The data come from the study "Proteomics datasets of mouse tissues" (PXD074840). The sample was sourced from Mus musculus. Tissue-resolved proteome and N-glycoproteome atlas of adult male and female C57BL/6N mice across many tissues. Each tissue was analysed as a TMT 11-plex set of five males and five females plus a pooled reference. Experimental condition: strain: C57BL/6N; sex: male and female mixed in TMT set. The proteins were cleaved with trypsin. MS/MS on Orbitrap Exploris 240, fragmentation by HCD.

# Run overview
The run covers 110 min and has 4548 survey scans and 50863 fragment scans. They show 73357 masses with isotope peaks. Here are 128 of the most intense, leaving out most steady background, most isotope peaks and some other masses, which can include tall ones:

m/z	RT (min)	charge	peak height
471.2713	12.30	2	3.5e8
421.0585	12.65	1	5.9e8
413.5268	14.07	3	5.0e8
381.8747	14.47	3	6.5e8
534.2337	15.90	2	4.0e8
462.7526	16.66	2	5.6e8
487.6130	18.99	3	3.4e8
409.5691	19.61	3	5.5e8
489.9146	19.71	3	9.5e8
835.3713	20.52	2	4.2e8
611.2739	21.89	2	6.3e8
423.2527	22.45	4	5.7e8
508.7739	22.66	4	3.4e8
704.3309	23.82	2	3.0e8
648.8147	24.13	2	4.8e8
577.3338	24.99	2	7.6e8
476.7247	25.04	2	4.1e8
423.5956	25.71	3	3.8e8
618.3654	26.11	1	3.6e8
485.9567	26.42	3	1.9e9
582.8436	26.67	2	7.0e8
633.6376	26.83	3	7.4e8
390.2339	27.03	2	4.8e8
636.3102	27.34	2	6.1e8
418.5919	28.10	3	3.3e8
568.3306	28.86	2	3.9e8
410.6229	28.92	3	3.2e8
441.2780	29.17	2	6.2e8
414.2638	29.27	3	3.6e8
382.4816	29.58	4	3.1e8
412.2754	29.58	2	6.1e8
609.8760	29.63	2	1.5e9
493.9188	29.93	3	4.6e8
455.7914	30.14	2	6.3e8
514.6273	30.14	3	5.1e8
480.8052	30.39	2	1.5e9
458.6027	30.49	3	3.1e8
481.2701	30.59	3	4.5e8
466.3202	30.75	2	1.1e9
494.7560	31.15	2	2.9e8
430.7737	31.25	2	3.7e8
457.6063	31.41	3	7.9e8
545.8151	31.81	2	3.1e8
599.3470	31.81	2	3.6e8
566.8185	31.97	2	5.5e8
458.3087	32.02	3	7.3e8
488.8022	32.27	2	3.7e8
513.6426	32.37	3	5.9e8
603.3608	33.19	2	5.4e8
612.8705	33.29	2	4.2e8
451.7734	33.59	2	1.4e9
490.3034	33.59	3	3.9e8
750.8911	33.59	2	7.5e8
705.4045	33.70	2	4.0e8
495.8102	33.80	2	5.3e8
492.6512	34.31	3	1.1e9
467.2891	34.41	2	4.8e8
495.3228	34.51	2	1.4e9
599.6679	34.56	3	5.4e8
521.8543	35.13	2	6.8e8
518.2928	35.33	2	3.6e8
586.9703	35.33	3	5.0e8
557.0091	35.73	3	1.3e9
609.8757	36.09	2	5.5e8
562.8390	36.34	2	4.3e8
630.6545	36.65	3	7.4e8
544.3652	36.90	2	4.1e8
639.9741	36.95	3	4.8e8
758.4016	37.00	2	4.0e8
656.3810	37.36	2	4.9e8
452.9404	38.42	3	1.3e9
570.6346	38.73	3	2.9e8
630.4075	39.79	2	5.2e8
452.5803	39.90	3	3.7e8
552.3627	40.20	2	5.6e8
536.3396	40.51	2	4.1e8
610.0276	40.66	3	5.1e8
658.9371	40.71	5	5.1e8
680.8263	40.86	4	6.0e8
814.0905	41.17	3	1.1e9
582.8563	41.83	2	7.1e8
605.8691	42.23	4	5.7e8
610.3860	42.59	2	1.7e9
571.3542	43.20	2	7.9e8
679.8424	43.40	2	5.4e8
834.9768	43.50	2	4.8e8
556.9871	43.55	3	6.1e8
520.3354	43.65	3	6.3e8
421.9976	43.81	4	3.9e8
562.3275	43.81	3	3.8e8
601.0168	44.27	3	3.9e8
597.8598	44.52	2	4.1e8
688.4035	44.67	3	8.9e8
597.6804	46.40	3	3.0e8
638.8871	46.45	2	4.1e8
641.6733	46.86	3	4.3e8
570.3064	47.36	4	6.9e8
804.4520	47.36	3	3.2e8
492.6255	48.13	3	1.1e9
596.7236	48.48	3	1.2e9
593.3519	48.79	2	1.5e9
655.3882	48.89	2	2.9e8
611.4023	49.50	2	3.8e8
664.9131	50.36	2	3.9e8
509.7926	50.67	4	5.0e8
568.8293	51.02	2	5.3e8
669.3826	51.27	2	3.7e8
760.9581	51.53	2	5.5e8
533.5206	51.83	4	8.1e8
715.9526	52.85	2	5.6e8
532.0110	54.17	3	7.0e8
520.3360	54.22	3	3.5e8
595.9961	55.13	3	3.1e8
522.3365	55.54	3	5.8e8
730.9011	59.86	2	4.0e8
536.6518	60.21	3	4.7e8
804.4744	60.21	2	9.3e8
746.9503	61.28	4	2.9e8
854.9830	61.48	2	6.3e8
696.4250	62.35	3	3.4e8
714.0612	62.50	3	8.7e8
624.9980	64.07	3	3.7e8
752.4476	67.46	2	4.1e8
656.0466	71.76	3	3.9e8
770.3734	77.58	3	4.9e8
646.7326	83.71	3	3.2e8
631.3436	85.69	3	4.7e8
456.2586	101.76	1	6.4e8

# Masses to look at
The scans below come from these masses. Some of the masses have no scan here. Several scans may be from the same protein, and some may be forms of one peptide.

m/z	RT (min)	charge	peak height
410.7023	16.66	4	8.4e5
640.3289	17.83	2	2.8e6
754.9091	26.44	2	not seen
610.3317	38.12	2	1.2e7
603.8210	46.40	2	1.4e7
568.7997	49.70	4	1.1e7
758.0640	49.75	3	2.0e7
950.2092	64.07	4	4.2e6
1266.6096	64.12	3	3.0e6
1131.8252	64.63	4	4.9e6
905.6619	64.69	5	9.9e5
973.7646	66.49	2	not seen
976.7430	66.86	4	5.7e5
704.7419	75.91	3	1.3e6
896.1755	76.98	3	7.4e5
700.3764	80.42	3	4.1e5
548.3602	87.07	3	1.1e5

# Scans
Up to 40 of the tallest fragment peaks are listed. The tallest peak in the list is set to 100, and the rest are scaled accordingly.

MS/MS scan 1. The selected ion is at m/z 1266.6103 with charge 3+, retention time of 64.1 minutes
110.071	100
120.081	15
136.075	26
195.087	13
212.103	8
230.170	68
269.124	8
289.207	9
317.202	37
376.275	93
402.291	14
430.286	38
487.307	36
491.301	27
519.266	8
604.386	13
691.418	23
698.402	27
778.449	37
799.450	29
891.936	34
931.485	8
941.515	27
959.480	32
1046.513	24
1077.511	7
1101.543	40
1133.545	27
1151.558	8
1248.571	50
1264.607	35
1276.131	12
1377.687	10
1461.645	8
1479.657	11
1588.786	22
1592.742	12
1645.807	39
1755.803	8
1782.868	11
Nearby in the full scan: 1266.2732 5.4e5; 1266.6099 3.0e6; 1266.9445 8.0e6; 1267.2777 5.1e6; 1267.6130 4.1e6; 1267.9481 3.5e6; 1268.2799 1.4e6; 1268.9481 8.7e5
Candidate sequences:
1. (+229.16)-SLGPNTC(+57.02)SSN(+0.98)GSSLYFIHGPNLYC(+57.02)YSSIDK(+229.16) | fairly high
Labelled peaks:
* 110.071 = imm H
* 120.081 = imm F
* 136.075 = imm Y
* 195.087 = internal HG
* 212.103 = internal PN
* 230.170 = whole tag
* 269.124 = internal GPN
* 289.207 = a1
* 317.202 = b1
* 376.275 = y1
* 402.291 = a2
* 430.286 = b2
* 487.307 = b3
* 491.301 = y2
* 604.386 = y3
* 691.418 = y4
* 698.402 = b5
* 778.449 = y5
* 799.450 = b6
* 891.936 = y13^2
* 931.485 = a7
* 941.515 = y6
* 959.480 = b7
* 1046.513 = b8
* 1101.543 = y7
* 1133.545 = b9
* 1248.571 = b10
* 1264.607 = y8
* 1377.687 = y9
* 1461.645 = b13-H2O
* 1479.657 = b13
* 1588.786 = y11
* 1592.742 = b14
* 1645.807 = y12
* 1755.803 = b15
* 1782.868 = y13

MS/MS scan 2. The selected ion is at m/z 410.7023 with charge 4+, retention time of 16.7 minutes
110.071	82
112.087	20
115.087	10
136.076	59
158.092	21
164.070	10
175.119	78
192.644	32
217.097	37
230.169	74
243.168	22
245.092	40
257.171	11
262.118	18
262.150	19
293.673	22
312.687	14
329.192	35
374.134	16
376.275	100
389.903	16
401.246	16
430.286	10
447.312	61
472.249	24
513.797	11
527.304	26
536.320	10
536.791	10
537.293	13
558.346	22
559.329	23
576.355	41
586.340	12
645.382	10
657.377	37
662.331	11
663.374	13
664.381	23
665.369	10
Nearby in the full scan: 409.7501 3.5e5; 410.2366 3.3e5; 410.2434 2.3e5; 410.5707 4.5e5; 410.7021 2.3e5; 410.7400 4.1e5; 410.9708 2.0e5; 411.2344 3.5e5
Candidate sequences:
1. (+229.16)-EVQYHESDTFR | low
Labelled peaks:
* 110.071 = imm H
* 112.087 = imm R-NH3
* 136.076 = imm Y
* 158.092 = y1-NH3
* 175.119 = y1
* 230.169 = whole tag
* 430.286 = a2
* 558.346 = a3
* 586.340 = b3

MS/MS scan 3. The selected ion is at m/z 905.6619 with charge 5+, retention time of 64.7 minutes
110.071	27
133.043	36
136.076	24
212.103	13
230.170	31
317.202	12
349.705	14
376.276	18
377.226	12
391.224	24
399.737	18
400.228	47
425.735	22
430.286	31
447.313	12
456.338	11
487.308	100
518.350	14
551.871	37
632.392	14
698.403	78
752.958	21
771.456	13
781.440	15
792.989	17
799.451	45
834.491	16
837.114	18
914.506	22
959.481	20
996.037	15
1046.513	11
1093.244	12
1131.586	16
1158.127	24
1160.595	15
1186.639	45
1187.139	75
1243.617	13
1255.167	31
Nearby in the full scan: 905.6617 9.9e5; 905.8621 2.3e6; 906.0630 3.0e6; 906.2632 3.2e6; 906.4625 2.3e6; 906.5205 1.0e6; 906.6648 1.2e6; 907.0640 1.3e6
Against scan 1, this peptide measures about 726.46 Da heavier. Shared peaks include that scan's b1, b2, b3, b5, b6, b7, b8 and y1. Moved by the same mass, divided by the ion's charge: scan 1's y13^2 to 1255.167 (y18^2 here).
Candidate sequences:
1. (+229.16)-SLGPNTC(+57.02)SSN(+0.98)GSSLYFIHGPNLYC(+57.02)YSSIDK(+229.16)LNAAK(+229.16) | fairly high
Labelled peaks:
* 110.071 = imm H
* 133.043 = imm C(cam)
* 136.076 = imm Y
* 212.103 = internal PN
* 230.170 = whole tag
* 317.202 = b1
* 376.276 = y1
* 430.286 = b2
* 447.313 = y2
* 487.308 = b3
* 518.350 = y3
* 551.871 = y6^2
* 632.392 = y4
* 698.403 = b5
* 752.958 = y10^2
* 771.456 = a6
* 781.440 = b6-H2O
* 799.451 = b6
* 834.491 = y11^2
* 837.114 = y18^3
* 914.506 = y12^2
* 959.481 = b7
* 996.037 = y13^2
* 1046.513 = b8
* 1158.127 = y16^2
* 1186.639 = y17^2
* 1187.139 = y17^2 M+1
* 1255.167 = y18^2

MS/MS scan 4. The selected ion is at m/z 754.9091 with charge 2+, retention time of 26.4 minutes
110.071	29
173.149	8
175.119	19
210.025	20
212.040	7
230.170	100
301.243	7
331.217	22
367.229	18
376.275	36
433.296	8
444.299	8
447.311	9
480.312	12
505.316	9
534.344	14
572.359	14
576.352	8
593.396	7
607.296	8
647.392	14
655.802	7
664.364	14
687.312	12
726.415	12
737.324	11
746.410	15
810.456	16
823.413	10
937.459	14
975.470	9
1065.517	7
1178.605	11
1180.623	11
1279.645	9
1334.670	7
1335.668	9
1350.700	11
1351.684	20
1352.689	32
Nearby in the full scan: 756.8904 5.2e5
Candidate sequences:
1. (+229.16)-TLQNC(+57.02)ETGK(+229.16) | high
Labelled peaks:
* 230.170 = whole tag
* 331.217 = b1
* 376.275 = y1
* 433.296 = y2
* 444.299 = b2
* 534.344 = y3
* 572.359 = b3
* 823.413 = y5
* 937.459 = y6
* 975.470 = b6
* 1065.517 = y7
* 1178.605 = y8

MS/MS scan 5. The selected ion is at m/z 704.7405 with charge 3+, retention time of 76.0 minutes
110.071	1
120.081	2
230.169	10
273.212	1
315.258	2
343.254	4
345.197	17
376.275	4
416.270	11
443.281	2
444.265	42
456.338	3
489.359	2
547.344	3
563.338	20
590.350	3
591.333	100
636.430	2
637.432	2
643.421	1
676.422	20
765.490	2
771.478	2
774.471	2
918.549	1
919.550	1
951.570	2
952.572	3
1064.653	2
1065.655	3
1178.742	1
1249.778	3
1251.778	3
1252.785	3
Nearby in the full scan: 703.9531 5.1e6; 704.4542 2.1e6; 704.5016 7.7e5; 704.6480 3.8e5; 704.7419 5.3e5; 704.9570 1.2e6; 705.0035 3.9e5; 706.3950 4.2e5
Candidate sequences:
1. (+229.16)-LGFAGVVQEISFGTTK(+229.16) | fairly high
Labelled peaks:
* 120.081 = imm F
* 230.169 = whole tag
* 315.258 = a1
* 343.254 = b1
* 376.275 = y1
* 547.344 = b3
* 774.471 = b6

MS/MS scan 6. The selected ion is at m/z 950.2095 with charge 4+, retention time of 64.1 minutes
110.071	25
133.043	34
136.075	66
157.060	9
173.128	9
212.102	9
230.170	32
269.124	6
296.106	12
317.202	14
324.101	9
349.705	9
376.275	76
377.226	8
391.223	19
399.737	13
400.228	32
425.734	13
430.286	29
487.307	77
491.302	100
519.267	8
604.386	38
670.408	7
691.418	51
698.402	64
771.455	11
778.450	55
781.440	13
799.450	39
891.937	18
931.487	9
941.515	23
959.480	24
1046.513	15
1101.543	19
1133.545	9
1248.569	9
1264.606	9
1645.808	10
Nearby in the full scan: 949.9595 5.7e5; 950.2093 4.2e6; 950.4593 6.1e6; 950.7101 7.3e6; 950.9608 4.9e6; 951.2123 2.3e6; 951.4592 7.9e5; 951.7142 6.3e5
Same neutral mass as scan 1, in a different charge state and at about the same time. Recurring here: scan 1's y3, y4, y5, y6, y7, y8, y12 and y13^2.
Candidate sequences:
1. (+229.16)-SLGPNTC(+57.02)SSN(+0.98)GSSLYFIHGPNLYC(+57.02)YSSIDK(+229.16) | fairly high
Labelled peaks:
* 110.071 = imm H
* 133.043 = imm C(cam)
* 136.075 = imm Y
* 212.102 = internal PN
* 230.170 = whole tag
* 269.124 = internal GPN
* 296.106 = internal YC(+57.02)-CO
* 317.202 = b1
* 324.101 = internal YC(+57.02)
* 376.275 = y1
* 430.286 = b2
* 487.307 = b3
* 491.302 = y2
* 604.386 = y3
* 670.408 = a5
* 691.418 = y4
* 698.402 = b5
* 771.455 = a6
* 778.450 = y5
* 781.440 = b6-H2O
* 799.450 = b6
* 891.937 = y13^2
* 931.487 = a7
* 941.515 = y6
* 959.480 = b7
* 1046.513 = b8
* 1101.543 = y7
* 1133.545 = b9
* 1248.569 = b10
* 1264.606 = y8
* 1645.808 = y12

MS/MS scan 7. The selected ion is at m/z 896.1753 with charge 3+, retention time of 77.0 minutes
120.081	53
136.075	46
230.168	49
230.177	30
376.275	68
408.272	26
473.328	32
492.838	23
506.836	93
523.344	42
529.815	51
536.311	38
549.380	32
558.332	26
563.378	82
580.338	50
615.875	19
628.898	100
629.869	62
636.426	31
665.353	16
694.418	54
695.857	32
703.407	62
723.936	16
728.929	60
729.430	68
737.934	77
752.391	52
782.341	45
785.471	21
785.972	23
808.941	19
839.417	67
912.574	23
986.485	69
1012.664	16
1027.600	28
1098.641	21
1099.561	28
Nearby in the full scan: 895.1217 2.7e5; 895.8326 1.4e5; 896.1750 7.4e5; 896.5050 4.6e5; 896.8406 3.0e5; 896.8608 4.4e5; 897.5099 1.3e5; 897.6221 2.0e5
Candidate sequences:
1. (+229.16)-LK(+229.16)SPQIMMSILFSSEC(+57.02)K(+229.16) | fairly high
Labelled peaks:
* 120.081 = imm F
* 376.275 = y1
* 506.836 = b5^2
* 536.311 = y2
* 563.378 = b6^2
* 628.898 = b7^2
* 665.353 = y3
* 694.418 = b8^2
* 728.929 = b9-H2O^2
* 729.430 = b9-NH3^2
* 737.934 = b9^2
* 752.391 = y4
* 785.471 = b10-H2O^2
* 785.972 = b10-NH3^2
* 839.417 = y5
* 986.485 = y6
* 1012.664 = b5
* 1099.561 = y7

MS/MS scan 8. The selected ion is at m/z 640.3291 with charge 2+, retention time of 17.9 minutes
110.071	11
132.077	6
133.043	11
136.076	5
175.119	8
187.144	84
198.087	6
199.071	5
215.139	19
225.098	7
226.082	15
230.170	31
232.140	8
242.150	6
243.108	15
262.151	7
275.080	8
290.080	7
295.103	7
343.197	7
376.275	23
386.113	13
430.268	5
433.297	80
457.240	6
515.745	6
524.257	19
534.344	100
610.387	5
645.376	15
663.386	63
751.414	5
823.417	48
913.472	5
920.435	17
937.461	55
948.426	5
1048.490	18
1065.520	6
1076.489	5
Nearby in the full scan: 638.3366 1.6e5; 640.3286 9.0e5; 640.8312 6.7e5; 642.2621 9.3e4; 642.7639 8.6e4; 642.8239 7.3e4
Against scan 4, the neutral mass is about 229.16 Da lighter. The peaks in common include scan 4's y1, y2, y3, y5, y6 and y7. Shifted by that mass: that scan's b2 to 215.139, b3 to 343.197.
Candidate sequences:
1. TLQNC(+57.02)ETGK(+229.16) | high
Labelled peaks:
* 133.043 = imm C(cam)
* 187.144 = a2
* 215.139 = b2
* 230.170 = whole tag
* 242.150 = internal LQ
* 243.108 = internal QN
* 275.080 = internal NC(+57.02)
* 290.080 = internal C(+57.02)E
* 343.197 = b3
* 376.275 = y1
* 433.297 = y2
* 457.240 = b4
* 524.257 = y7-H2O^2
* 534.344 = y3
* 645.376 = y4-H2O
* 663.386 = y4
* 823.417 = y5
* 920.435 = y6-NH3
* 937.461 = y6
* 1048.490 = y7-NH3
* 1065.520 = y7

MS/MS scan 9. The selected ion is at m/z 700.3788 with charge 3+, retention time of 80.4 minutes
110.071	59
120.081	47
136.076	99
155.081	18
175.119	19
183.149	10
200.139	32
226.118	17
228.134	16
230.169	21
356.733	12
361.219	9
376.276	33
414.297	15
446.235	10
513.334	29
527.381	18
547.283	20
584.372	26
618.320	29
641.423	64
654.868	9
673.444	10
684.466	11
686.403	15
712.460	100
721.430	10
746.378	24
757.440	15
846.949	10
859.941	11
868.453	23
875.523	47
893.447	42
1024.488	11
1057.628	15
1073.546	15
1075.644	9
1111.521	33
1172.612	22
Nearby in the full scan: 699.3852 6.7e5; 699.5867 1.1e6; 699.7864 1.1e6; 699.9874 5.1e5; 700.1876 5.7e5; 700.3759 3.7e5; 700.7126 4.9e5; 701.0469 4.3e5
Candidate sequences:
1. (+229.16)-LALNAYLSMFQATAAER | high
Labelled peaks:
* 120.081 = imm F
* 136.076 = imm Y
* 175.119 = y1
* 200.139 = internal LN-CO
* 228.134 = internal LN
* 230.169 = whole tag
* 446.235 = y4
* 527.381 = b3
* 547.283 = y5
* 618.320 = y6
* 641.423 = b4
* 712.460 = b5
* 746.378 = y7
* 875.523 = b6
* 893.447 = y8
* 1024.488 = y9
* 1057.628 = b8-H2O
* 1075.644 = b8
* 1111.521 = y10

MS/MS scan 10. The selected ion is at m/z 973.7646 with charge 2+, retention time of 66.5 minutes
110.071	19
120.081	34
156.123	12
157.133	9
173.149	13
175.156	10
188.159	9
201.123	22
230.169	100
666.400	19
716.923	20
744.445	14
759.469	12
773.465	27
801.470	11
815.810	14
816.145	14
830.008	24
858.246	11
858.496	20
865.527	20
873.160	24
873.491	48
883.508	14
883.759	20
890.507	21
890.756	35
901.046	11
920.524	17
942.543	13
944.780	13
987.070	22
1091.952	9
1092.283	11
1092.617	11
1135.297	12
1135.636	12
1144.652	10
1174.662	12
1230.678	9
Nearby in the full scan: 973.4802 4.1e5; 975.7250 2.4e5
Candidate sequences: no confident match

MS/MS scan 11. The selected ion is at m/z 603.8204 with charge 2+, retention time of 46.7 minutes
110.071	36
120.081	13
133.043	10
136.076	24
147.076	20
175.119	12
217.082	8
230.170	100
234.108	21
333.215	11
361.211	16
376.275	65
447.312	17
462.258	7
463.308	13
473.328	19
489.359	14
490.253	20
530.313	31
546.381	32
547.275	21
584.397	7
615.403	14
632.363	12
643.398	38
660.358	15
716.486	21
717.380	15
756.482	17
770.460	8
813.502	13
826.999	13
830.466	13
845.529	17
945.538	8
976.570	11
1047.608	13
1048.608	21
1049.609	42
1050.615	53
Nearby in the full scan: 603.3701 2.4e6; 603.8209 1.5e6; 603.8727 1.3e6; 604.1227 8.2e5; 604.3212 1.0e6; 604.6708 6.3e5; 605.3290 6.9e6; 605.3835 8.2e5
Candidate sequences:
1. (+229.16)-VNSILGC(+57.02)SQ | high
Labelled peaks:
* 133.043 = imm C(cam)
* 147.076 = y1
* 217.082 = y2-NH3
* 230.170 = whole tag
* 234.108 = y2
* 530.313 = b3
* 615.403 = a4
* 643.398 = b4
* 756.482 = b5
* 813.502 = b6
Probably mixed in: (+229.16)-MEGIGLK(+229.16) (2+), giving y1 376.275, y2 489.359, b2 490.253, y3 546.381, b3 547.275, b4 660.358, y5 716.486, b5 717.380, b6 830.466, y6 845.529

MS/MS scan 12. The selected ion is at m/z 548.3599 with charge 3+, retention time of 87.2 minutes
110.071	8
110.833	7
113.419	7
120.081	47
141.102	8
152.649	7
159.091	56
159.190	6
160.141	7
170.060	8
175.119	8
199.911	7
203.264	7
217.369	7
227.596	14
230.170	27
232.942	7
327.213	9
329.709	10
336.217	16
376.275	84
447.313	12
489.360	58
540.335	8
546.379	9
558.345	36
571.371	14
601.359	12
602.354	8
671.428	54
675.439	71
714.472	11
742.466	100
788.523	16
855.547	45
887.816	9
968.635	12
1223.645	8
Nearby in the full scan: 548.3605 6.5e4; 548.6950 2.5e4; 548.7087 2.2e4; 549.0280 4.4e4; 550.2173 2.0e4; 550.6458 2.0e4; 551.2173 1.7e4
Candidate sequences:
1. (+229.16)-VGATLALLWLK(+229.16) | high
Labelled peaks:
* 159.091 = imm W
* 230.170 = whole tag
* 329.709 = y3-NH3^2
* 376.275 = y1
* 489.360 = y2
* 540.335 = b4-H2O
* 558.345 = b4
* 671.428 = b5
* 675.439 = y3
* 714.472 = a6
* 742.466 = b6
* 788.523 = y4
* 855.547 = b7
* 968.635 = b8

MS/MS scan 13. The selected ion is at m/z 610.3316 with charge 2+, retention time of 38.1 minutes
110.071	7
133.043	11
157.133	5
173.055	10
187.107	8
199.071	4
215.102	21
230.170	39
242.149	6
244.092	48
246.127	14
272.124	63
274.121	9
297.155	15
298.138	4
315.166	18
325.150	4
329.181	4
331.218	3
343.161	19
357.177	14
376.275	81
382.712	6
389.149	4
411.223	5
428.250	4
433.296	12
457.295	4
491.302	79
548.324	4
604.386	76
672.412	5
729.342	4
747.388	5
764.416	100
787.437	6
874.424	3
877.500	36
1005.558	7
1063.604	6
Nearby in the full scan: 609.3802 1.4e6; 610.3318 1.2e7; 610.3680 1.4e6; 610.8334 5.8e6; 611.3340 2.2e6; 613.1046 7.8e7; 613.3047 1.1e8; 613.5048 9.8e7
Candidate sequences:
1. VDGALC(+57.02)LDK(+229.16) | high
Labelled peaks:
* 133.043 = imm C(cam)
* 173.055 = internal DG
* 187.107 = a2
* 215.102 = b2
* 230.170 = whole tag
* 242.149 = internal GAL
* 244.092 = internal DGA
* 246.127 = internal LC(+57.02)-CO
* 272.124 = b3
* 274.121 = internal LC(+57.02)
* 315.166 = a4
* 325.150 = b4-H2O
* 343.161 = b4
* 357.177 = internal DGAL
* 376.275 = y1
* 382.712 = y4^2
* 389.149 = internal C(+57.02)LD
* 491.302 = y2
* 604.386 = y3
* 747.388 = y4-NH3
* 764.416 = y4
* 877.500 = y5
* 1005.558 = y7

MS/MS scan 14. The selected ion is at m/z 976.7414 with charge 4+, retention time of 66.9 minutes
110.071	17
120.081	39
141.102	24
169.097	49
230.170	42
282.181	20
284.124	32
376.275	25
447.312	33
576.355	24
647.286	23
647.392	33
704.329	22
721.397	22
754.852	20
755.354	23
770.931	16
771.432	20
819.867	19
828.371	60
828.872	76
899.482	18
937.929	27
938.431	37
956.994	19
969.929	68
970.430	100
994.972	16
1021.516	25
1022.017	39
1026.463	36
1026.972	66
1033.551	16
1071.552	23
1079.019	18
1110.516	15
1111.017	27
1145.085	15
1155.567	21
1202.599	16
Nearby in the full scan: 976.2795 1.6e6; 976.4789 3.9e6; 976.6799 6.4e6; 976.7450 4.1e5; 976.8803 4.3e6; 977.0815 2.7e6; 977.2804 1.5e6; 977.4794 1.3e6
Candidate sequences:
1. (+229.16)-VVYGGGAAEISC(+57.02)ALAVSQEADK(+229.16)C(+57.02)PTLEQYAMR as its M+1 isotope | low
2. (+229.16)-VVYGGGAAEISC(+57.02)ALAVSQEADK(+229.16)C(+57.02)PTLEQ(+0.98)YAMR | very low
3. (+229.16)-VVYGGGAAEISC(+57.02)ALAVSQ(+0.98)EADK(+229.16)C(+57.02)PTLEQYAMR | very low
Labelled peaks for the first candidate:
* 230.170 = whole tag
* 1033.551 = b9

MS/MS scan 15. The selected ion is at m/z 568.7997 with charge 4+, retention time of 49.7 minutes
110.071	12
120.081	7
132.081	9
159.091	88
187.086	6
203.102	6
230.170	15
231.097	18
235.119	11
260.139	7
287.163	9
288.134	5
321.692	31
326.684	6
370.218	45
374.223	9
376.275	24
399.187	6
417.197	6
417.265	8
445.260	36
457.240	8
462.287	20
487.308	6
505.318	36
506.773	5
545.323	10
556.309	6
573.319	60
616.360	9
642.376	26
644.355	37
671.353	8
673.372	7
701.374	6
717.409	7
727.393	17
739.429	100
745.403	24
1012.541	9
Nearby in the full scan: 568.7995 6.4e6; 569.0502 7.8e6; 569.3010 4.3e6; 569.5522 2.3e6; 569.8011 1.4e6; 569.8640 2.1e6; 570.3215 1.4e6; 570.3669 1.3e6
Candidate sequences:
1. (+229.16)-SGAQATWTEVSWPHEK(+229.16) | high
Labelled peaks:
* 110.071 = imm H
* 159.091 = imm W
* 203.102 = internal TE-CO
* 230.170 = whole tag
* 231.097 = internal TE
* 235.119 = internal PH
* 260.139 = internal TW-CO
* 288.134 = internal TW
* 321.692 = y3^2
* 370.218 = y4^2
* 374.223 = b2
* 376.275 = y1
* 417.197 = internal TEVS
* 417.265 = a3
* 445.260 = b3
* 487.308 = y2-H2O
* 505.318 = y2
* 506.773 = y6^2
* 545.323 = a4
* 556.309 = y7^2
* 573.319 = b4
* 616.360 = a5
* 642.376 = y3
* 644.355 = b5
* 671.353 = y9^2
* 717.409 = a6
* 727.393 = b6-H2O
* 739.429 = y4
* 745.403 = b6
* 1012.541 = y6

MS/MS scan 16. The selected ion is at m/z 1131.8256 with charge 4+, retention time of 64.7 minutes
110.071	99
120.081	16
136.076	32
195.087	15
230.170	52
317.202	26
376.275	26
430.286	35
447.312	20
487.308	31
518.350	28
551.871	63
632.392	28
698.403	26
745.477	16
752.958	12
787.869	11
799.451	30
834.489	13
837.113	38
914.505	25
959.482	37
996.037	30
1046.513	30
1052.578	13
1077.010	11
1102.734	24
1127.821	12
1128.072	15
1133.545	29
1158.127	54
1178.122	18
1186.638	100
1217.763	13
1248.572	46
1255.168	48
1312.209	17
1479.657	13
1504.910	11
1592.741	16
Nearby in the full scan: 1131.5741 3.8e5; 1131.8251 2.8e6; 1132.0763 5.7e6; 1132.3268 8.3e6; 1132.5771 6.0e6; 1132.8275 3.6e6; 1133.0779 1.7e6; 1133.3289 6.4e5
The same neutral mass as scan 3, at another charge and at about the same time. Shared peaks include scan 3's y10^2, y11^2, y12^2, y13^2, y16^2, y17^2, y18^2 and y18^3.
Candidate sequences:
1. (+229.16)-SLGPNTC(+57.02)SSN(+0.98)GSSLYFIHGPNLYC(+57.02)YSSIDK(+229.16)LNAAK(+229.16) | high
Labelled peaks:
* 110.071 = imm H
* 120.081 = imm F
* 136.076 = imm Y
* 195.087 = internal HG
* 230.170 = whole tag
* 317.202 = b1
* 376.275 = y1
* 430.286 = b2
* 447.312 = y2
* 487.308 = b3
* 518.350 = y3
* 551.871 = y6^2
* 632.392 = y4
* 698.403 = b5
* 745.477 = y5
* 752.958 = y10^2
* 799.451 = b6
* 834.489 = y11^2
* 837.113 = y18^3
* 914.505 = y12^2
* 959.482 = b7
* 996.037 = y13^2
* 1046.513 = b8
* 1052.578 = y14^2
* 1077.010 = b18^2
* 1102.734 = y6
* 1133.545 = b9
* 1158.127 = y16^2
* 1178.122 = y17-NH3^2
* 1186.638 = y17^2
* 1217.763 = y7
* 1248.572 = b10
* 1255.168 = y18^2
* 1479.657 = b13
* 1504.910 = y10
* 1592.741 = b14

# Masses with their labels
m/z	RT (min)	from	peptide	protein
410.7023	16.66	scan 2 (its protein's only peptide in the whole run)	(+229.16)-EVQYHESDTFR (uncertain)	Avil, if the peptide is right (rests on one peptide)
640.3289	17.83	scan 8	TLQNC(+57.02)ETGK(+229.16)	Macrod1
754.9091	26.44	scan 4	(+229.16)-TLQNC(+57.02)ETGK(+229.16)	Macrod1
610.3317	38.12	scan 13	VDGALC(+57.02)LDK(+229.16)	Hpx
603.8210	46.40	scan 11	(+229.16)-VNSILGC(+57.02)SQ	Hpx
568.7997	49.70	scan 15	(+229.16)-SGAQATWTEVSWPHEK(+229.16)	Hpx
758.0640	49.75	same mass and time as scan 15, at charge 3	(+229.16)-SGAQATWTEVSWPHEK(+229.16)	Hpx
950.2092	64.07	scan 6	(+229.16)-SLGPNTC(+57.02)SSN(+0.98)GSSLYFIHGPNLYC(+57.02)YSSIDK(+229.16)	Hpx
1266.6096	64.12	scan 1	(+229.16)-SLGPNTC(+57.02)SSN(+0.98)GSSLYFIHGPNLYC(+57.02)YSSIDK(+229.16)	Hpx
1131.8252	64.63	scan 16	(+229.16)-SLGPNTC(+57.02)SSN(+0.98)GSSLYFIHGPNLYC(+57.02)YSSIDK(+229.16)LNAAK(+229.16)	Hpx
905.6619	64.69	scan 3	(+229.16)-SLGPNTC(+57.02)SSN(+0.98)GSSLYFIHGPNLYC(+57.02)YSSIDK(+229.16)LNAAK(+229.16)	Hpx
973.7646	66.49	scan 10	unknown	-
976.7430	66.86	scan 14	(+229.16)-VVYGGGAAEISC(+57.02)ALAVSQEADK(+229.16)C(+57.02)PTLEQYAMR as its M+1 isotope (only a guess)	Cct5, if the peptide is right
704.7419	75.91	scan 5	(+229.16)-LGFAGVVQEISFGTTK(+229.16)	Cct5
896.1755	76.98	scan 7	(+229.16)-LK(+229.16)SPQIMMSILFSSEC(+57.02)K(+229.16)	Scgb2b27
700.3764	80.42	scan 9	(+229.16)-LALNAYLSMFQATAAER	Scgb2b27
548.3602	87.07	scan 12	(+229.16)-VGATLALLWLK(+229.16)	Gltp

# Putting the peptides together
- Scans 1, 3, 6, 11, 13, 15 and 16: 5 peptides of Hemopexin (Hpx, Q91X72). These scans cover residues 385-444 and 452-460 of its 460 residues.
- Scans 7 and 9: 2 peptides of ABPBG27 (Scgb2b27, Q8R1E9). These scans cover residues 40-56 and 75-91 of its 112 residues.